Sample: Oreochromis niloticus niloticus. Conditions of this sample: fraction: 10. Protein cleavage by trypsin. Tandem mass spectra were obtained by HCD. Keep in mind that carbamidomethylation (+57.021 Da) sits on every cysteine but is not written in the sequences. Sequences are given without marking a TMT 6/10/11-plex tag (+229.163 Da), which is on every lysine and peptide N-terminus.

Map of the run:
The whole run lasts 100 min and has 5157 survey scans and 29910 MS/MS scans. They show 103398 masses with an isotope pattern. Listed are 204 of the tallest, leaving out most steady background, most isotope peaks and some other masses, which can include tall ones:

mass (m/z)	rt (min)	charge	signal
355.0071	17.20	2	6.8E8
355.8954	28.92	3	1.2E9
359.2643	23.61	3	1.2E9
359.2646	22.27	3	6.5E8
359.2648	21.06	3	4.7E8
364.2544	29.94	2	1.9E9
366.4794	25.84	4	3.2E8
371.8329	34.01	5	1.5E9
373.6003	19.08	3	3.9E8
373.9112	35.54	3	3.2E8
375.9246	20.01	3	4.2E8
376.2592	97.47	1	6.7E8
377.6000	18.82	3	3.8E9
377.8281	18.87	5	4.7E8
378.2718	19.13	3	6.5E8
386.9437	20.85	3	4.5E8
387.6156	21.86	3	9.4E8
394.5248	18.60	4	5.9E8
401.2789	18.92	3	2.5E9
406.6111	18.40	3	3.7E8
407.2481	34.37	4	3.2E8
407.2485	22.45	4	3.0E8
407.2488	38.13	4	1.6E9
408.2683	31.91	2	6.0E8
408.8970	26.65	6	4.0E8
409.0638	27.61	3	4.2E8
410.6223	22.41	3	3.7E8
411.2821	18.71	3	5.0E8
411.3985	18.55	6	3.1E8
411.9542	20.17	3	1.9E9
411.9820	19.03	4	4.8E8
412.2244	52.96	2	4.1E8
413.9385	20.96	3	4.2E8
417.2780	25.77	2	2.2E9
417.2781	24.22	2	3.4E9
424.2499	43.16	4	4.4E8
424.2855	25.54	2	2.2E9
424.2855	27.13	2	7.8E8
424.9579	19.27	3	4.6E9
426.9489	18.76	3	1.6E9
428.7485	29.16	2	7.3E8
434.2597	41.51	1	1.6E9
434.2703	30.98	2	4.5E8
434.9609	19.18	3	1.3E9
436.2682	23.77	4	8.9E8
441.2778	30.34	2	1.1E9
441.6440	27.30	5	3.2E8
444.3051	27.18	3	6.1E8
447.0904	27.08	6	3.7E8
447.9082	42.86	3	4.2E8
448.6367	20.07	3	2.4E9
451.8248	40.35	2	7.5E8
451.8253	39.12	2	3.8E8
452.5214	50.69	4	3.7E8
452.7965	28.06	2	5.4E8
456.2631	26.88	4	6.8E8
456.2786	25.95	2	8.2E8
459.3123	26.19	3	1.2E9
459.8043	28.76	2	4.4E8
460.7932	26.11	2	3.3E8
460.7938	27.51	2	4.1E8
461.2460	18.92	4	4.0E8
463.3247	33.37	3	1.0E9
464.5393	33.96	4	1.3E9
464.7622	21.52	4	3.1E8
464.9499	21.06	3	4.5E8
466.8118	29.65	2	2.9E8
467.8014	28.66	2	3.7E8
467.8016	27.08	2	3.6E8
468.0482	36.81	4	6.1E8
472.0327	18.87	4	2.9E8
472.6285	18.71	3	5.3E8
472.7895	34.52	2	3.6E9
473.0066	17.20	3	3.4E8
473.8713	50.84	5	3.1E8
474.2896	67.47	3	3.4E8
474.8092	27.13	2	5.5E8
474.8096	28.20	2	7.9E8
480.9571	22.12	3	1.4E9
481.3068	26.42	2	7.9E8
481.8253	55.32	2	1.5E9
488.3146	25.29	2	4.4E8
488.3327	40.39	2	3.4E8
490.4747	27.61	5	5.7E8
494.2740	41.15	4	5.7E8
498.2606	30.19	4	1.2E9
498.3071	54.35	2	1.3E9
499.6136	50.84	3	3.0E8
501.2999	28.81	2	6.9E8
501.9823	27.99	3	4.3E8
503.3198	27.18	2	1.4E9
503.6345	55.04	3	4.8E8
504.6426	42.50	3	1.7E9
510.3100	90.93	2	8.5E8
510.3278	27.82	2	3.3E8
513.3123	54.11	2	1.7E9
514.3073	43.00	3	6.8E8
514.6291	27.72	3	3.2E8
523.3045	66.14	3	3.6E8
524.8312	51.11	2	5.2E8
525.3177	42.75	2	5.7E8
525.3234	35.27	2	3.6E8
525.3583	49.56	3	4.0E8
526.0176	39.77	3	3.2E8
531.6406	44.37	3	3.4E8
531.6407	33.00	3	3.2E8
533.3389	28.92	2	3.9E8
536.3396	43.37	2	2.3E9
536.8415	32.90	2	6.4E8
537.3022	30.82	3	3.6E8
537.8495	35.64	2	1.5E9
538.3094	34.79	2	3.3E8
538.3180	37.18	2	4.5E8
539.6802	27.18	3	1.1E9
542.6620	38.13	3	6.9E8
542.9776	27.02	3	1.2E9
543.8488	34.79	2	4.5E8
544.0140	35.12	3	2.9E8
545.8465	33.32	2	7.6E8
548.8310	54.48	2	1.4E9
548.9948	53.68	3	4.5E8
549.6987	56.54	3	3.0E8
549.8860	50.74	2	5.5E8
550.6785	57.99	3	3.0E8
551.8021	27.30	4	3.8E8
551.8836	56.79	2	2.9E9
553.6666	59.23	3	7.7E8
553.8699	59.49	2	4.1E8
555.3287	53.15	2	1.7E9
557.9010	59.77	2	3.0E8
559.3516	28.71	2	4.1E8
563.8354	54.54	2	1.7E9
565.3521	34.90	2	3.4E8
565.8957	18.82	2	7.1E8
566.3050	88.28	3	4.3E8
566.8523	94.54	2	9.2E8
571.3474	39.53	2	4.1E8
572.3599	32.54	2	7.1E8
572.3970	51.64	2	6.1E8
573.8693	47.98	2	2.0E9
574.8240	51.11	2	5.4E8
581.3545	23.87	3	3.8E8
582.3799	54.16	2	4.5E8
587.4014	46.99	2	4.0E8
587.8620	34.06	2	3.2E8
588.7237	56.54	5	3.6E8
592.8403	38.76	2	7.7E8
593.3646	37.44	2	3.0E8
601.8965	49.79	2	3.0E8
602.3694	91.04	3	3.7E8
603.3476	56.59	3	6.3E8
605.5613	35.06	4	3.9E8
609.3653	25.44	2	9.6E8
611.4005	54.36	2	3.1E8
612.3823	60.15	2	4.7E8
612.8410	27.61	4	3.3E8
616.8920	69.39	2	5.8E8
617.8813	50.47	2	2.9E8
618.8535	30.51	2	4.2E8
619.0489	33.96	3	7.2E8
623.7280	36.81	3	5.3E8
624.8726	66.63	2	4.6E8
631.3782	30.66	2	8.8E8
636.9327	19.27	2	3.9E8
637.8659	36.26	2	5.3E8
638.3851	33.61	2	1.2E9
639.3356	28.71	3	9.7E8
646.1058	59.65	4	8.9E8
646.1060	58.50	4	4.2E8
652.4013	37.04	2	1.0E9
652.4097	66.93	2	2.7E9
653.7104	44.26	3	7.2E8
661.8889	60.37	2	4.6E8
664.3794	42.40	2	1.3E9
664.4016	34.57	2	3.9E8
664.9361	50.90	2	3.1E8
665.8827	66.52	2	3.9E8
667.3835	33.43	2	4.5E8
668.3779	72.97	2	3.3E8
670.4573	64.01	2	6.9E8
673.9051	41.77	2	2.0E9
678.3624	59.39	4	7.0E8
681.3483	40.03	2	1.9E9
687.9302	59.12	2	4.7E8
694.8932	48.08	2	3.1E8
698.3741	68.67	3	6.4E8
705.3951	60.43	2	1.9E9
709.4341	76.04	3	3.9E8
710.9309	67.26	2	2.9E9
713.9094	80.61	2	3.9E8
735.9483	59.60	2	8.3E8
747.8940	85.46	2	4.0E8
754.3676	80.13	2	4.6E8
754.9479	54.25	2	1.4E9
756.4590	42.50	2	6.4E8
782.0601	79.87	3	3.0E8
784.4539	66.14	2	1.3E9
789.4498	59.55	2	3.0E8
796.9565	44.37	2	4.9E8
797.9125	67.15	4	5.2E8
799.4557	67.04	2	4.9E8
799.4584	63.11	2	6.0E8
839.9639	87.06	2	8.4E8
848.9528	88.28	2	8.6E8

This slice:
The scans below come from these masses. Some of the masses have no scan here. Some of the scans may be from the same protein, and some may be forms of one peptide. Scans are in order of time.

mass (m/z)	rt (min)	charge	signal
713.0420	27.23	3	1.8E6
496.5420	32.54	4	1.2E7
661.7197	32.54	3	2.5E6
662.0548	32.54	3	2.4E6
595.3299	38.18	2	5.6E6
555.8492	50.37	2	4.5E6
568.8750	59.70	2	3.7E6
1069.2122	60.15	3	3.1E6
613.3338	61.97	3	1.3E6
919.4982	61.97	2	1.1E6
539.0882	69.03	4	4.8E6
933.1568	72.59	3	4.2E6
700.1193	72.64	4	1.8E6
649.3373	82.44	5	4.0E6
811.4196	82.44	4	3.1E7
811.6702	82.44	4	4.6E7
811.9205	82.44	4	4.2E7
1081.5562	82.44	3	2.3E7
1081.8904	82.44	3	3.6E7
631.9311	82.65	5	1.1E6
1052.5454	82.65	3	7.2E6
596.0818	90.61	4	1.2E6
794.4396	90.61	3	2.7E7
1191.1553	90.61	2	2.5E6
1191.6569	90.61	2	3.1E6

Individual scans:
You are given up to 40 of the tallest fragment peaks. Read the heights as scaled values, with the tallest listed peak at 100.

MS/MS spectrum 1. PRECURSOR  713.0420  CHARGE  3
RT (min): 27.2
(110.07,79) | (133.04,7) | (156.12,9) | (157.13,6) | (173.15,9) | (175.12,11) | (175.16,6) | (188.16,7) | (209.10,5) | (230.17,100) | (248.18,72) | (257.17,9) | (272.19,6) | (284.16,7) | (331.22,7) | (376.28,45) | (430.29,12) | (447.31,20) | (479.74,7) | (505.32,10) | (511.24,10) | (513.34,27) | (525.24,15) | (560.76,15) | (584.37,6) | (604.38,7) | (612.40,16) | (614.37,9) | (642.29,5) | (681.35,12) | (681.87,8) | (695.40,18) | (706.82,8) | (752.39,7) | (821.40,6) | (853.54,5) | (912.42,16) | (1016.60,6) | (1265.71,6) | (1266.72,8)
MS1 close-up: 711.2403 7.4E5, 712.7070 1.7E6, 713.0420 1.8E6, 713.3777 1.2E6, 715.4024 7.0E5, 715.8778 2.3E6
Fragment matches: y1 376.28; y2 513.34; y2++ 257.17; y3 612.40; y5 853.54; y6 1016.60; b4 681.35; b5 752.39; b6 912.42; b7++ 525.24; b8++ 560.76; b9++ 642.29; H immonium 110.07; C(cam) immonium 133.04; tag ion 230.17
Candidates, best first:
1) HQADACHAYQIVHK at M+1 (confidence 99%)

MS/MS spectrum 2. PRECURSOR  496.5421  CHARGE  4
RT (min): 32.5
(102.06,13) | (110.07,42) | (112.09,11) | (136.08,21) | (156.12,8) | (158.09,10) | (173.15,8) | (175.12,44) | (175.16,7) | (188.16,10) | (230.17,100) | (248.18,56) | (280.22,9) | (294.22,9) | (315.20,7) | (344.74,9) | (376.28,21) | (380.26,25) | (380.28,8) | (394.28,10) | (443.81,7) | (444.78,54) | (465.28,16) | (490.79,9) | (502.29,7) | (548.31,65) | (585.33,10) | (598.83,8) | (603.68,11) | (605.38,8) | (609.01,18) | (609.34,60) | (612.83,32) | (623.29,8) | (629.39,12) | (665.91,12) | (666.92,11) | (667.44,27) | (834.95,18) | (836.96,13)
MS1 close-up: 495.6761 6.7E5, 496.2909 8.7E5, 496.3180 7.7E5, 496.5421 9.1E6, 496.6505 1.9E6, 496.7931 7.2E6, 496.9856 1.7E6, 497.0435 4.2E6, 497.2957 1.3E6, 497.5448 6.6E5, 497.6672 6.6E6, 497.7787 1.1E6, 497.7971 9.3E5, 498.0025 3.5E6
Fragment matches: y1 175.12; y4++ 380.26; y5++ 444.78; y6++ 502.29; b2++ 344.74; b4++ 490.79; b5++ 548.31; b6++ 612.83; b9+++ 603.68; y1-NH3 158.09; y3-NH3 629.39; y3-NH3++ 315.20; E immonium 102.06; R-NH3 immonium 112.09; Y immonium 136.08; tag ion 230.17
Candidates, best first:
1) TKYEDEINKR (confidence 99%)

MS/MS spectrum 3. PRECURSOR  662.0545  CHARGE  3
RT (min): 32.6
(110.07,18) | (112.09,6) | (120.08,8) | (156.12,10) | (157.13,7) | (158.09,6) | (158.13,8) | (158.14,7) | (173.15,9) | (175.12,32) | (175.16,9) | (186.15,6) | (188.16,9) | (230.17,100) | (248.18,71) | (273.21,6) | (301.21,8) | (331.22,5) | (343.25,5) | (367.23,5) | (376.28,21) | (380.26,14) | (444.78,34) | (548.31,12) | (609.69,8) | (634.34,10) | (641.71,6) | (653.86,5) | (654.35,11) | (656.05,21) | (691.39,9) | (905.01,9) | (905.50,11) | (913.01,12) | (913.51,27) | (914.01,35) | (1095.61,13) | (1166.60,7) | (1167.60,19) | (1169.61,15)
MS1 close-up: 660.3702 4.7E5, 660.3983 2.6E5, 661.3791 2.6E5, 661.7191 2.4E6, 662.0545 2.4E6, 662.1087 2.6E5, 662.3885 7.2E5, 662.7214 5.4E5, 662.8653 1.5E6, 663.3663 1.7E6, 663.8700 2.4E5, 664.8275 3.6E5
Fragment matches: y1 175.12; y4++ 380.26; y5++ 444.78; b1 331.22; b5 1095.61; b5++ 548.31; y1-NH3 158.09; p-NH3+++ 656.05; R-NH3 immonium 112.09; tag ion 230.17
Candidates, best first:
1) TKYEDEINKR at M+1 (confidence 70%)

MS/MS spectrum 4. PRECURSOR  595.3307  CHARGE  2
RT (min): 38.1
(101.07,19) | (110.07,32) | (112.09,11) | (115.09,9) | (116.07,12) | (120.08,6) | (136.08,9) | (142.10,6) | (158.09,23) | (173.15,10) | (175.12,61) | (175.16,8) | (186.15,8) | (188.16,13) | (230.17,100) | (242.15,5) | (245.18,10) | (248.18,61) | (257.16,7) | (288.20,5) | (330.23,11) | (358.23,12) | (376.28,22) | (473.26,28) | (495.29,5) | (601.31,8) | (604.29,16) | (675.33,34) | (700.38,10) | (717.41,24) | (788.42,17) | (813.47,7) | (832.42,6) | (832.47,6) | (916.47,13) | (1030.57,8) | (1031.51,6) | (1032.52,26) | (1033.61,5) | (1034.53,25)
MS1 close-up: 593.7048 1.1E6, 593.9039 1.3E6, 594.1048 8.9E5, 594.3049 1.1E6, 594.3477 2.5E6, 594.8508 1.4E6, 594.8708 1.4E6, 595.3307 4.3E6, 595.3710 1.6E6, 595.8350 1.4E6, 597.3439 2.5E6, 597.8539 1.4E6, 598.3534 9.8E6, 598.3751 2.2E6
Fragment matches: y1 175.12; y6 717.41; b1 358.23; b2 473.26; b3 604.29; b4 675.33; b5 788.42; b6 916.47; y1-NH3 158.09; y2-NH3 257.16; y6-NH3 700.38; a1 330.23; Q immonium 101.07; R-NH3 immonium 112.09; tag ion 230.17
Candidates, best first:
1) QDMALQVR (confidence 99%)

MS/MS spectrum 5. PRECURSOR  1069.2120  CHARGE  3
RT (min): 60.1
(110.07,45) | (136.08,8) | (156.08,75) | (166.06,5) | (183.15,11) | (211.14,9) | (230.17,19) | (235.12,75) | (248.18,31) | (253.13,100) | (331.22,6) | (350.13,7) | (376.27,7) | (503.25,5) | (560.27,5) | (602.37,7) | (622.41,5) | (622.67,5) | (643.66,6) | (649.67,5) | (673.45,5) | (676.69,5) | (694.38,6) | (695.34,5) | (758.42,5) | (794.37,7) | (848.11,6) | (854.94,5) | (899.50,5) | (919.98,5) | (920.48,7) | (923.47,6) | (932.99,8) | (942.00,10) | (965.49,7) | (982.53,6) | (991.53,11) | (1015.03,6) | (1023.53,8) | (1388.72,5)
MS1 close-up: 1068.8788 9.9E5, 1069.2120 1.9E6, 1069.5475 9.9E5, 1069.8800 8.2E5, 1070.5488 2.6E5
Fragment matches: -
Candidates, best first: not identified

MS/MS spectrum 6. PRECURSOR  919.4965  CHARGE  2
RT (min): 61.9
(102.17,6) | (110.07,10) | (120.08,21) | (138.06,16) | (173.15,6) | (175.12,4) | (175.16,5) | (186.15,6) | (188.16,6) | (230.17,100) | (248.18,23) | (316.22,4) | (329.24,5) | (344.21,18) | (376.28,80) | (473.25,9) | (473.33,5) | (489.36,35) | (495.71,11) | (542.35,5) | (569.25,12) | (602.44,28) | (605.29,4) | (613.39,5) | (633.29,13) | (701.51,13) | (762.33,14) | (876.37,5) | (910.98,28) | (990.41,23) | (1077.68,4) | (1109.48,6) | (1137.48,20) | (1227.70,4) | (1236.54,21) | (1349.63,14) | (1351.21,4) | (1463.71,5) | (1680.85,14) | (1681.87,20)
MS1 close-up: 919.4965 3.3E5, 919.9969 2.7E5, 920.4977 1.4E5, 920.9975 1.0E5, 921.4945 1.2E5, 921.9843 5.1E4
Fragment matches: y1 376.28; y2 489.36; y3 602.44; y4 701.51; b1 344.21; b2 473.25; b3 633.29; b4 762.33; b5 876.37; b6 990.41; b7 1137.48; b8 1236.54; b9 1349.63; a1 316.22; a3 605.29; a7 1109.48; p-NH3++ 910.98; F immonium 120.08; tag ion 230.17
Candidates, best first:
1) NECENNFVLLK (confidence 99%)

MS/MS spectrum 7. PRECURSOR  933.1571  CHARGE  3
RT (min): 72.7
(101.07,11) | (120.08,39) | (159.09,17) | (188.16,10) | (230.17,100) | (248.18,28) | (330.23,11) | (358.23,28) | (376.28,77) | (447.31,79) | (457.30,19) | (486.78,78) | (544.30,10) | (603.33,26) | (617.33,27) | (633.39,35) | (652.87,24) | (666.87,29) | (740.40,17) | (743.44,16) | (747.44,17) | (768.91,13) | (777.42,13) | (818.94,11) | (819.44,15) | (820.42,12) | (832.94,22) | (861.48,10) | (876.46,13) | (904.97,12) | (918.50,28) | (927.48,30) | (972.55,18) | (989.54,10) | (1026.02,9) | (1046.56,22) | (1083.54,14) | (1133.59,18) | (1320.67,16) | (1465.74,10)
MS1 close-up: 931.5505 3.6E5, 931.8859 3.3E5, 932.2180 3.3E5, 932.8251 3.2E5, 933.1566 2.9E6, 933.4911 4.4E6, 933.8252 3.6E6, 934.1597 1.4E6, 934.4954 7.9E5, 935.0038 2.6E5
Fragment matches: y12 1465.74; b1 358.23; b2 457.30; b6 972.55; b6++ 486.78; b8++ 617.33; b9++ 666.87; b10++ 740.40; b11++ 768.91; b4-NH3 743.44; a1 330.23; p-NH3+++ 927.48; Q immonium 101.07; F immonium 120.08; tag ion 230.17
Candidates, best first:
1) QVFRPDNFVFGEEHGRDLLHR (confidence 90%)

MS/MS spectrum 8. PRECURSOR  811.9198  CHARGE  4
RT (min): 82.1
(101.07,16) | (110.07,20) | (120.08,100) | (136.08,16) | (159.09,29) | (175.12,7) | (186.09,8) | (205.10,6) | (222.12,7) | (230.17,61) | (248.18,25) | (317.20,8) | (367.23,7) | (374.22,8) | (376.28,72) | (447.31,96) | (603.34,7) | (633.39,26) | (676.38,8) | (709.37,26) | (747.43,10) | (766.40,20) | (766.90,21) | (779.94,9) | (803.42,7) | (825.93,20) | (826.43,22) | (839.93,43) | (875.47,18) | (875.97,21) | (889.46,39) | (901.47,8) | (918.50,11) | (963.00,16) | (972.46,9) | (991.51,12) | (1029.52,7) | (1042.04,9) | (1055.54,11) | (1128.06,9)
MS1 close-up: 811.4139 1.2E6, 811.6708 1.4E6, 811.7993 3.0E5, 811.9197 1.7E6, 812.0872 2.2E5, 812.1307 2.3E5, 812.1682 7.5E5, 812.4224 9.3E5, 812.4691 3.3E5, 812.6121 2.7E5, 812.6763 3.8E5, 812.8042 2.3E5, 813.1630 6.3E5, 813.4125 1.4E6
Fragment matches: y1 175.12; b1 317.20; b2 374.22; b6 803.42; b9++ 603.34; b11++ 709.37; b12++ 766.40; b13++ 839.93; b14++ 889.46; b15++ 963.00; b16++ 991.51; Q immonium 101.07; H immonium 110.07; F immonium 120.08; tag ion 230.17; b12++ isotope 766.90
Candidates, best first:
1) SGPFGQVFRPDNFVFGEEHGRDLLHR at M+2 (confidence 90%)

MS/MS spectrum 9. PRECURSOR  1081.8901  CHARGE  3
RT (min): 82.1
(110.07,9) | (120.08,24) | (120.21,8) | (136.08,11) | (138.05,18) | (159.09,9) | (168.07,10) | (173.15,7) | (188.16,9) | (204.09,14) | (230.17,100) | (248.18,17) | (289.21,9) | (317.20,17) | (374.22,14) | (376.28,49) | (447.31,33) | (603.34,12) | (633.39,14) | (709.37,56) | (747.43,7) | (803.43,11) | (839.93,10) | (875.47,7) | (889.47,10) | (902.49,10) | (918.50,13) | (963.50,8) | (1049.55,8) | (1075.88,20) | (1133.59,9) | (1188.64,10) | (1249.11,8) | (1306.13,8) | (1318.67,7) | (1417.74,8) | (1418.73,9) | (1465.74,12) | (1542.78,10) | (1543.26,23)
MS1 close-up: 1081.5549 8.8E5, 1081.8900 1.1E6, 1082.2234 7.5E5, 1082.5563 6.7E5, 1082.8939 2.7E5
Fragment matches: y11 1318.67; y12 1465.74; b1 317.20; b2 374.22; b6 803.43; b7 902.49; b8 1049.55; b9++ 603.34; b11 1417.74; b11++ 709.37; b13++ 839.93; b14++ 889.47; b9-NH3 1188.64; a1 289.21; p-NH3+++ 1075.88; H immonium 110.07; F immonium 120.08; tag ion 230.17; b11 isotope 1418.73
Candidates, best first:
1) SGPFGQVFRPDNFVFGEEHGRDLLHR at M+1 (confidence 90%)

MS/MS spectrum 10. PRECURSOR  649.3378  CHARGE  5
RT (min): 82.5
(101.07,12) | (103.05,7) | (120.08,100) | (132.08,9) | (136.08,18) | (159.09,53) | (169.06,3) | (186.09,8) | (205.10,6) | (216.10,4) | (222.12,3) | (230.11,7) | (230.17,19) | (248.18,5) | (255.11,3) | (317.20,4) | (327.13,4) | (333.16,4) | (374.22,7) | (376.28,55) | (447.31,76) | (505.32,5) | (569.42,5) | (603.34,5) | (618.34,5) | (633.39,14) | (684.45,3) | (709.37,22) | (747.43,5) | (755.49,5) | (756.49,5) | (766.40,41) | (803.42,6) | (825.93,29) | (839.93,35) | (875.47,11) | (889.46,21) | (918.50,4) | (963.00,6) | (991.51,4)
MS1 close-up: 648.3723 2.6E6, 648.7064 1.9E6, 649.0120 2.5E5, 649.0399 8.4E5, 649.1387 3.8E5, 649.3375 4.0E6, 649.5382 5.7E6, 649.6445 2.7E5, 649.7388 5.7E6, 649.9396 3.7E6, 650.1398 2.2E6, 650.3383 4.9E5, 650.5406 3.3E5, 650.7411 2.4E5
Against scan 7, this peptide measures about 445.20 Da heavier. Shifted by that mass, divided by the ion's charge: scan 7's b1 to 803.42 (b6 here), b6++ to 709.37 (b11++ here), b8++ to 839.93 (b13++ here), b9++ to 889.46 (b14++ here), b10++ to 963.00 (b15++ here).
Fragment matches: b1 317.20; b2 374.22; b4 618.34; b6 803.42; b9++ 603.34; b11++ 709.37; b12++ 766.40; b13++ 839.93; b14++ 889.46; b15++ 963.00; b16++ 991.51; GQ internal 186.09; FG internal 205.10; PDN internal 327.13; FGQ internal 333.16; Q immonium 101.07; F immonium 120.08; tag ion 230.17
Candidates, best first:
1) SGPFGQVFRPDNFVFGEEHGRDLLHR (confidence 90%)

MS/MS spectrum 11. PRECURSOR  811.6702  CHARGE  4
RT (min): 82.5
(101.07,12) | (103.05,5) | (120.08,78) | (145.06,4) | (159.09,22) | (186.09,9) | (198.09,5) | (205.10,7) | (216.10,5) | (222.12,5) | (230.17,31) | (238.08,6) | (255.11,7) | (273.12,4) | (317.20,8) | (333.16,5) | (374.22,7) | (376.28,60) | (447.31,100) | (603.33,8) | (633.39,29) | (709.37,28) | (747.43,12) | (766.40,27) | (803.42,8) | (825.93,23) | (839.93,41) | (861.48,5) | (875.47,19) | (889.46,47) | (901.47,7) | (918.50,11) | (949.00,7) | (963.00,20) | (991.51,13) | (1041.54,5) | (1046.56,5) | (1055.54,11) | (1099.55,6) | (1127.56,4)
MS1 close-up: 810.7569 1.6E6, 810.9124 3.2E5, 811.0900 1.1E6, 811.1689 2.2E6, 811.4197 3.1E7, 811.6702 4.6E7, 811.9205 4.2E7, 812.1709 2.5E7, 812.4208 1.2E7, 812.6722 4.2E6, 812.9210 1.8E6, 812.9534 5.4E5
Fragment matches: b1 317.20; b2 374.22; b6 803.42; b9++ 603.33; b11++ 709.37; b12++ 766.40; b13++ 839.93; b14++ 889.46; b15++ 963.00; b16++ 991.51; FGQ internal 333.16; Q immonium 101.07; F immonium 120.08; tag ion 230.17
Candidates, best first:
1) SGPFGQVFRPDNFVFGEEHGRDLLHR at M+1 (confidence 90%)

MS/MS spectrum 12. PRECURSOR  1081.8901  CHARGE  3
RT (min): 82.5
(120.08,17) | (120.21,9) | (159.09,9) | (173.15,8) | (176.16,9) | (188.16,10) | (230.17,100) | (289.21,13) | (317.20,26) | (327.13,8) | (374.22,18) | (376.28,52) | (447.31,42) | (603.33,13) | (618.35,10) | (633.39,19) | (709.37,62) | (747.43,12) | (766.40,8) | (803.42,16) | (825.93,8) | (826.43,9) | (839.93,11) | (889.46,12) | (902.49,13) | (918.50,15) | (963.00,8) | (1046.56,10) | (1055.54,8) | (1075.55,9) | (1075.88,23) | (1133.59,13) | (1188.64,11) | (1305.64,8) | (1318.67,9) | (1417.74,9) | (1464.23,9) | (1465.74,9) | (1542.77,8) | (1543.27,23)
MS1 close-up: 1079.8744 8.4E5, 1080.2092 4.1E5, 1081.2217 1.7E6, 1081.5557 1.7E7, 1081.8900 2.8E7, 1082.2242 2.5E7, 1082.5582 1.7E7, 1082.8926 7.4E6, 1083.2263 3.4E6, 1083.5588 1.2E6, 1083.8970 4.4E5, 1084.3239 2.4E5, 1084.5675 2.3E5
Fragment matches: y11 1318.67; y12 1465.74; b1 317.20; b2 374.22; b4 618.35; b6 803.42; b7 902.49; b9++ 603.33; b11 1417.74; b11++ 709.37; b12++ 766.40; b13++ 839.93; b14++ 889.46; b15++ 963.00; b9-NH3 1188.64; a1 289.21; p-H2O+++ 1075.55; p-NH3+++ 1075.88; PDN internal 327.13; F immonium 120.08; tag ion 230.17
Candidates, best first:
1) SGPFGQVFRPDNFVFGEEHGRDLLHR at M+1 (confidence 90%)

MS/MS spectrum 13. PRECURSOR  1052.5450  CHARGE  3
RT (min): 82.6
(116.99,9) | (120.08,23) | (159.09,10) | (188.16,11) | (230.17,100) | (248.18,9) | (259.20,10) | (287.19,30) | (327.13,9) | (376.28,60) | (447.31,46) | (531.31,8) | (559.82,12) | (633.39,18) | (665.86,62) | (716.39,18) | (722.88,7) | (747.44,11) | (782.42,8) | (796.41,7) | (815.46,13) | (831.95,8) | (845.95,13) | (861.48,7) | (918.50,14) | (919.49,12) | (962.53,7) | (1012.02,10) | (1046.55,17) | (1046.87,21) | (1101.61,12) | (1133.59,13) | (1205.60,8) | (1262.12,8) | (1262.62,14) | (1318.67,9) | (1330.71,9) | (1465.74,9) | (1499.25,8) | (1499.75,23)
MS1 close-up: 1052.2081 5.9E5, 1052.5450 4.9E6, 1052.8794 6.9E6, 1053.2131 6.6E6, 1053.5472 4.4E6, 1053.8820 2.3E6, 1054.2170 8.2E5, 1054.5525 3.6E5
Against scan 10, this peptide measures about 87.04 Da lighter. Moved by the same mass, divided by the ion's charge: that scan's b2 to 287.19 (b1 here), b4 to 531.31 (b3 here), b6 to 716.39 (b5 here), b9++ to 559.82 (b8++ here), b11++ to 665.86 (b10++ here).
Fragment matches: y11 1318.67; y12 1465.74; b1 287.19; b3 531.31; b5 716.39; b6 815.46; b7 962.53; b8++ 559.82; b10 1330.71; b10++ 665.86; b11++ 722.88; b12++ 796.41; b13++ 845.95; b14++ 919.49; b8-NH3 1101.61; a1 259.20; p-NH3+++ 1046.87; PDN internal 327.13; F immonium 120.08; tag ion 230.17
Candidates, best first:
1) GPFGQVFRPDNFVFGEEHGRDLLHR (confidence 90%)

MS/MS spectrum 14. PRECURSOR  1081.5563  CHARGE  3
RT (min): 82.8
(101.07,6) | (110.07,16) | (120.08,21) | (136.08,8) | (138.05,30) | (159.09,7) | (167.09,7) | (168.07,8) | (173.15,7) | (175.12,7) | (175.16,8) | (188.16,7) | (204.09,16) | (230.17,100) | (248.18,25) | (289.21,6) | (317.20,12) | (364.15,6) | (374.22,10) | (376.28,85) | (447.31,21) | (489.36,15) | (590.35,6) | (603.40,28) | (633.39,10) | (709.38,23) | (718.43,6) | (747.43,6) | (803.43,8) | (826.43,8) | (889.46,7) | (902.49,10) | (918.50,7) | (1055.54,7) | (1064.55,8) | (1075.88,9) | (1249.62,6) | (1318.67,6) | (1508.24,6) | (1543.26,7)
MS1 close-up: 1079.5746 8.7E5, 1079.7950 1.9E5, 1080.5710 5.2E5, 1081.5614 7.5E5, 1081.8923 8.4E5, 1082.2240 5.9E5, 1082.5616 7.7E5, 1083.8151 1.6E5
The same neutral mass as scan 10, in a different charge state and at about the same time. Recurring here: that scan's b1, b2, b6, b11++ and b14++.
Fragment matches: y1 175.12; y11 1318.67; b1 317.20; b2 374.22; b6 803.43; b7 902.49; b11++ 709.38; b14++ 889.46; a1 289.21; p-NH3+++ 1075.88; Q immonium 101.07; H immonium 110.07; F immonium 120.08; tag ion 230.17
Candidates, best first:
1) SGPFGQVFRPDNFVFGEEHGRDLLHR (confidence 90%)

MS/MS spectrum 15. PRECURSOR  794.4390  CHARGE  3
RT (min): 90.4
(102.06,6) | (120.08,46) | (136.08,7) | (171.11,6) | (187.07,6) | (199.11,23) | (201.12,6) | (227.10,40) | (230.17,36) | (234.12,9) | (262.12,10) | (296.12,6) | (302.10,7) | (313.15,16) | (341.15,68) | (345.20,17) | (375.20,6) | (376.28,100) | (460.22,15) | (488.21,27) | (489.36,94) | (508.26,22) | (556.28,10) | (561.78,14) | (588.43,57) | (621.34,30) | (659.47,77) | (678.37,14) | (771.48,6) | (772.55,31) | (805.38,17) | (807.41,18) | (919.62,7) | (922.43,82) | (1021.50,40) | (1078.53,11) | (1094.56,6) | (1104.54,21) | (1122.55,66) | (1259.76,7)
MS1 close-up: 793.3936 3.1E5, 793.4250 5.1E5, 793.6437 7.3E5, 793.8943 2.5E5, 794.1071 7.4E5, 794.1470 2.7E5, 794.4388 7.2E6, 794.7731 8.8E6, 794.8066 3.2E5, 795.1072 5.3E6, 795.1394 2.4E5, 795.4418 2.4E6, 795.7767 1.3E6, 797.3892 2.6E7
Fragment matches: y1 376.28; y2 489.36; y3 588.43; y4 659.47; y5 772.55; y6 919.62; y9 1259.76; b1 345.20; b2 508.26; b3 621.34; b4 678.37; b5 807.41; b6 922.43; b7 1021.50; b8 1122.55; b8-H2O 1104.54; a8 1094.56; IG internal 171.11; GE internal 187.07; TP internal 199.11; VT internal 201.12; PE internal 227.10; NF-CO internal 234.12; NF internal 262.12; GED internal 302.10; PEN internal 341.15; NFL internal 375.20; PENF internal 488.21; E immonium 102.06; F immonium 120.08; Y immonium 136.08; tag ion 230.17
Candidates, best first:
1) DYIGEDVTPENFLAVLK (confidence 99%)

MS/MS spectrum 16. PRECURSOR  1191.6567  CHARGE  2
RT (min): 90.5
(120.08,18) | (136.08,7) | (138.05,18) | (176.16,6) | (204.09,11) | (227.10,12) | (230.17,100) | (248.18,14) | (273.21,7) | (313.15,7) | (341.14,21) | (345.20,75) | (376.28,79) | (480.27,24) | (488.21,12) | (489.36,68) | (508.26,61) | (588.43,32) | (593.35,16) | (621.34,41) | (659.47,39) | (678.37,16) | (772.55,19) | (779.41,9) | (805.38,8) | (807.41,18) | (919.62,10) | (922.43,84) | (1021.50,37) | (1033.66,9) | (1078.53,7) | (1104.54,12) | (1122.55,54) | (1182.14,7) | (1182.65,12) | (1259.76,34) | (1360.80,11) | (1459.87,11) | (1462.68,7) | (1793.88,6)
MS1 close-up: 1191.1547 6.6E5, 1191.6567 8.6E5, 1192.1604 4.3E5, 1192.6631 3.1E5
Fragment matches: y1 376.28; y2 489.36; y3 588.43; y4 659.47; y5 772.55; y6 919.62; y7 1033.66; y9 1259.76; y10 1360.80; y11 1459.87; b1 345.20; b2 508.26; b3 621.34; b4 678.37; b5 807.41; b6 922.43; b7 1021.50; b8 1122.55; b11 1462.68; b14 1793.88; b8-H2O 1104.54; a2 480.27; a3 593.35; a5 779.41; p-H2O++ 1182.14; p-NH3++ 1182.65; PE internal 227.10; PEN internal 341.14; PENF internal 488.21; F immonium 120.08; Y immonium 136.08; tag ion 230.17
Candidates, best first:
1) DYIGEDVTPENFLAVLK at M+1 (confidence 99%)

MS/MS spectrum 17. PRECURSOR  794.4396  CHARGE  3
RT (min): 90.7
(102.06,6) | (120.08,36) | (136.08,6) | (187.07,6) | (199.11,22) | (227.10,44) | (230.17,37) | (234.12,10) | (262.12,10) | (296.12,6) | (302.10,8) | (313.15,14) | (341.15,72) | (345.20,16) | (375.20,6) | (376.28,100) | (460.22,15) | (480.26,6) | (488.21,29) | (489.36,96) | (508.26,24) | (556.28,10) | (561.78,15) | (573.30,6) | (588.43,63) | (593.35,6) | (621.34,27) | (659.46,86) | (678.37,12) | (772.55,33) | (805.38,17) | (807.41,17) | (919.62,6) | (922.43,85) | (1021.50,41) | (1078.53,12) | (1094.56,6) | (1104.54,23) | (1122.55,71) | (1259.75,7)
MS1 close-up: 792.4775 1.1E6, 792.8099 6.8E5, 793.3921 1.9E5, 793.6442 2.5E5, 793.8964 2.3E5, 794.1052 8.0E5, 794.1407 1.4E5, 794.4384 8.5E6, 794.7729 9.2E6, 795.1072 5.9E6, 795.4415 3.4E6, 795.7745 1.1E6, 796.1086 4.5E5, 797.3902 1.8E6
Same precursor as scan 15 and at about the same time. Recurring here: that scan's b8, y1, y2, y3, y4, y5, y6 and y9.
Fragment matches: y1 376.28; y2 489.36; y3 588.43; y4 659.46; y5 772.55; y6 919.62; y9 1259.75; b1 345.20; b2 508.26; b3 621.34; b4 678.37; b5 807.41; b6 922.43; b7 1021.50; b8 1122.55; b8-H2O 1104.54; a2 480.26; a3 593.35; a8 1094.56; GE internal 187.07; TP internal 199.11; PE internal 227.10; NF-CO internal 234.12; NF internal 262.12; GED internal 302.10; PEN internal 341.15; NFL internal 375.20; PENF internal 488.21; E immonium 102.06; F immonium 120.08; Y immonium 136.08; tag ion 230.17
Candidates, best first:
1) DYIGEDVTPENFLAVLK (confidence 99%)

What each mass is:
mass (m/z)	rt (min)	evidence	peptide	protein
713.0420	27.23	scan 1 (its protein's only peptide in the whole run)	HQADACHAYQIVHK at M+1	LGMN (rests on one peptide)
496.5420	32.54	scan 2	TKYEDEINKR	Keratin, type II cytoskeletal 8 (I3KTF4) (or a close relative)
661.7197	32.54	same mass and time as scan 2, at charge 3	TKYEDEINKR	Keratin, type II cytoskeletal 8 (I3KTF4) (or a close relative)
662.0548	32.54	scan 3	TKYEDEINKR at M+1 (uncertain)	Keratin, type II cytoskeletal 8 (I3KTF4) (or a close relative), if the peptide is right
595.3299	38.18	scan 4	QDMALQVR	Keratin, type II cytoskeletal 8 (I3KTF4) (or a close relative)
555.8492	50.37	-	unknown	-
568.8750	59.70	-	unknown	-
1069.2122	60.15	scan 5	unknown	-
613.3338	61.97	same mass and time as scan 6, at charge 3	NECENNFVLLK	Keratin, type II cytoskeletal 8 (I3KTF4) (or a close relative)
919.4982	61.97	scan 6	NECENNFVLLK	Keratin, type II cytoskeletal 8 (I3KTF4) (or a close relative)
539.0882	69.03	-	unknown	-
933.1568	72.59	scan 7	QVFRPDNFVFGEEHGRDLLHR	Tubulin/FtsZ GTPase domain-containing protein (A0A669EHM6)
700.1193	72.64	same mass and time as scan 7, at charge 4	QVFRPDNFVFGEEHGRDLLHR	Tubulin/FtsZ GTPase domain-containing protein (A0A669EHM6)
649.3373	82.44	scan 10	SGPFGQVFRPDNFVFGEEHGRDLLHR	Tubulin/FtsZ GTPase domain-containing protein (A0A669EHM6)
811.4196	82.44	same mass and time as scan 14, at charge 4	SGPFGQVFRPDNFVFGEEHGRDLLHR	Tubulin/FtsZ GTPase domain-containing protein (A0A669EHM6)
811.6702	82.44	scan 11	SGPFGQVFRPDNFVFGEEHGRDLLHR at M+1	Tubulin/FtsZ GTPase domain-containing protein (A0A669EHM6)
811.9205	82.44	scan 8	SGPFGQVFRPDNFVFGEEHGRDLLHR at M+2	Tubulin/FtsZ GTPase domain-containing protein (A0A669EHM6)
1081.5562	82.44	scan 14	SGPFGQVFRPDNFVFGEEHGRDLLHR	Tubulin/FtsZ GTPase domain-containing protein (A0A669EHM6)
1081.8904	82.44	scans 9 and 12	SGPFGQVFRPDNFVFGEEHGRDLLHR at M+1	Tubulin/FtsZ GTPase domain-containing protein (A0A669EHM6)
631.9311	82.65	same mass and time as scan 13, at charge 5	GPFGQVFRPDNFVFGEEHGRDLLHR	Tubulin/FtsZ GTPase domain-containing protein (A0A669EHM6)
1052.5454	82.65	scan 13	GPFGQVFRPDNFVFGEEHGRDLLHR	Tubulin/FtsZ GTPase domain-containing protein (A0A669EHM6)
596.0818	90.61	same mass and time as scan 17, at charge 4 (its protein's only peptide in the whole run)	DYIGEDVTPENFLAVLK	LGMN (rests on one peptide)
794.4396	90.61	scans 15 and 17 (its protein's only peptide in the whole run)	DYIGEDVTPENFLAVLK	LGMN (rests on one peptide)
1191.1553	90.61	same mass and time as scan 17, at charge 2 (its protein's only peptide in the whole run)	DYIGEDVTPENFLAVLK	LGMN (rests on one peptide)
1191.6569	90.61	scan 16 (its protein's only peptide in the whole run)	DYIGEDVTPENFLAVLK at M+1	LGMN (rests on one peptide)

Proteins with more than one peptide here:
- Scans 1, 15, 16 and 17: 2 peptides of Legumain (LGMN, I3KU82). These scans cover residues 47-60 and 104-120 of its 452 residues.
- Scans 2, 4 and 6: 3 peptides of Keratin, type II cytoskeletal 8 (LOC100702519, I3KTF4). These scans cover residues 220-240 and 408-415 of its 563 residues. Scan 3 may belong here too.
- Scans 7, 8, 9, 10, 11, 12, 13 and 14: 3 peptides of Tubulin/FtsZ GTPase domain-containing protein (A0A669EHM6). These scans cover residues 78-103 of its 103 residues.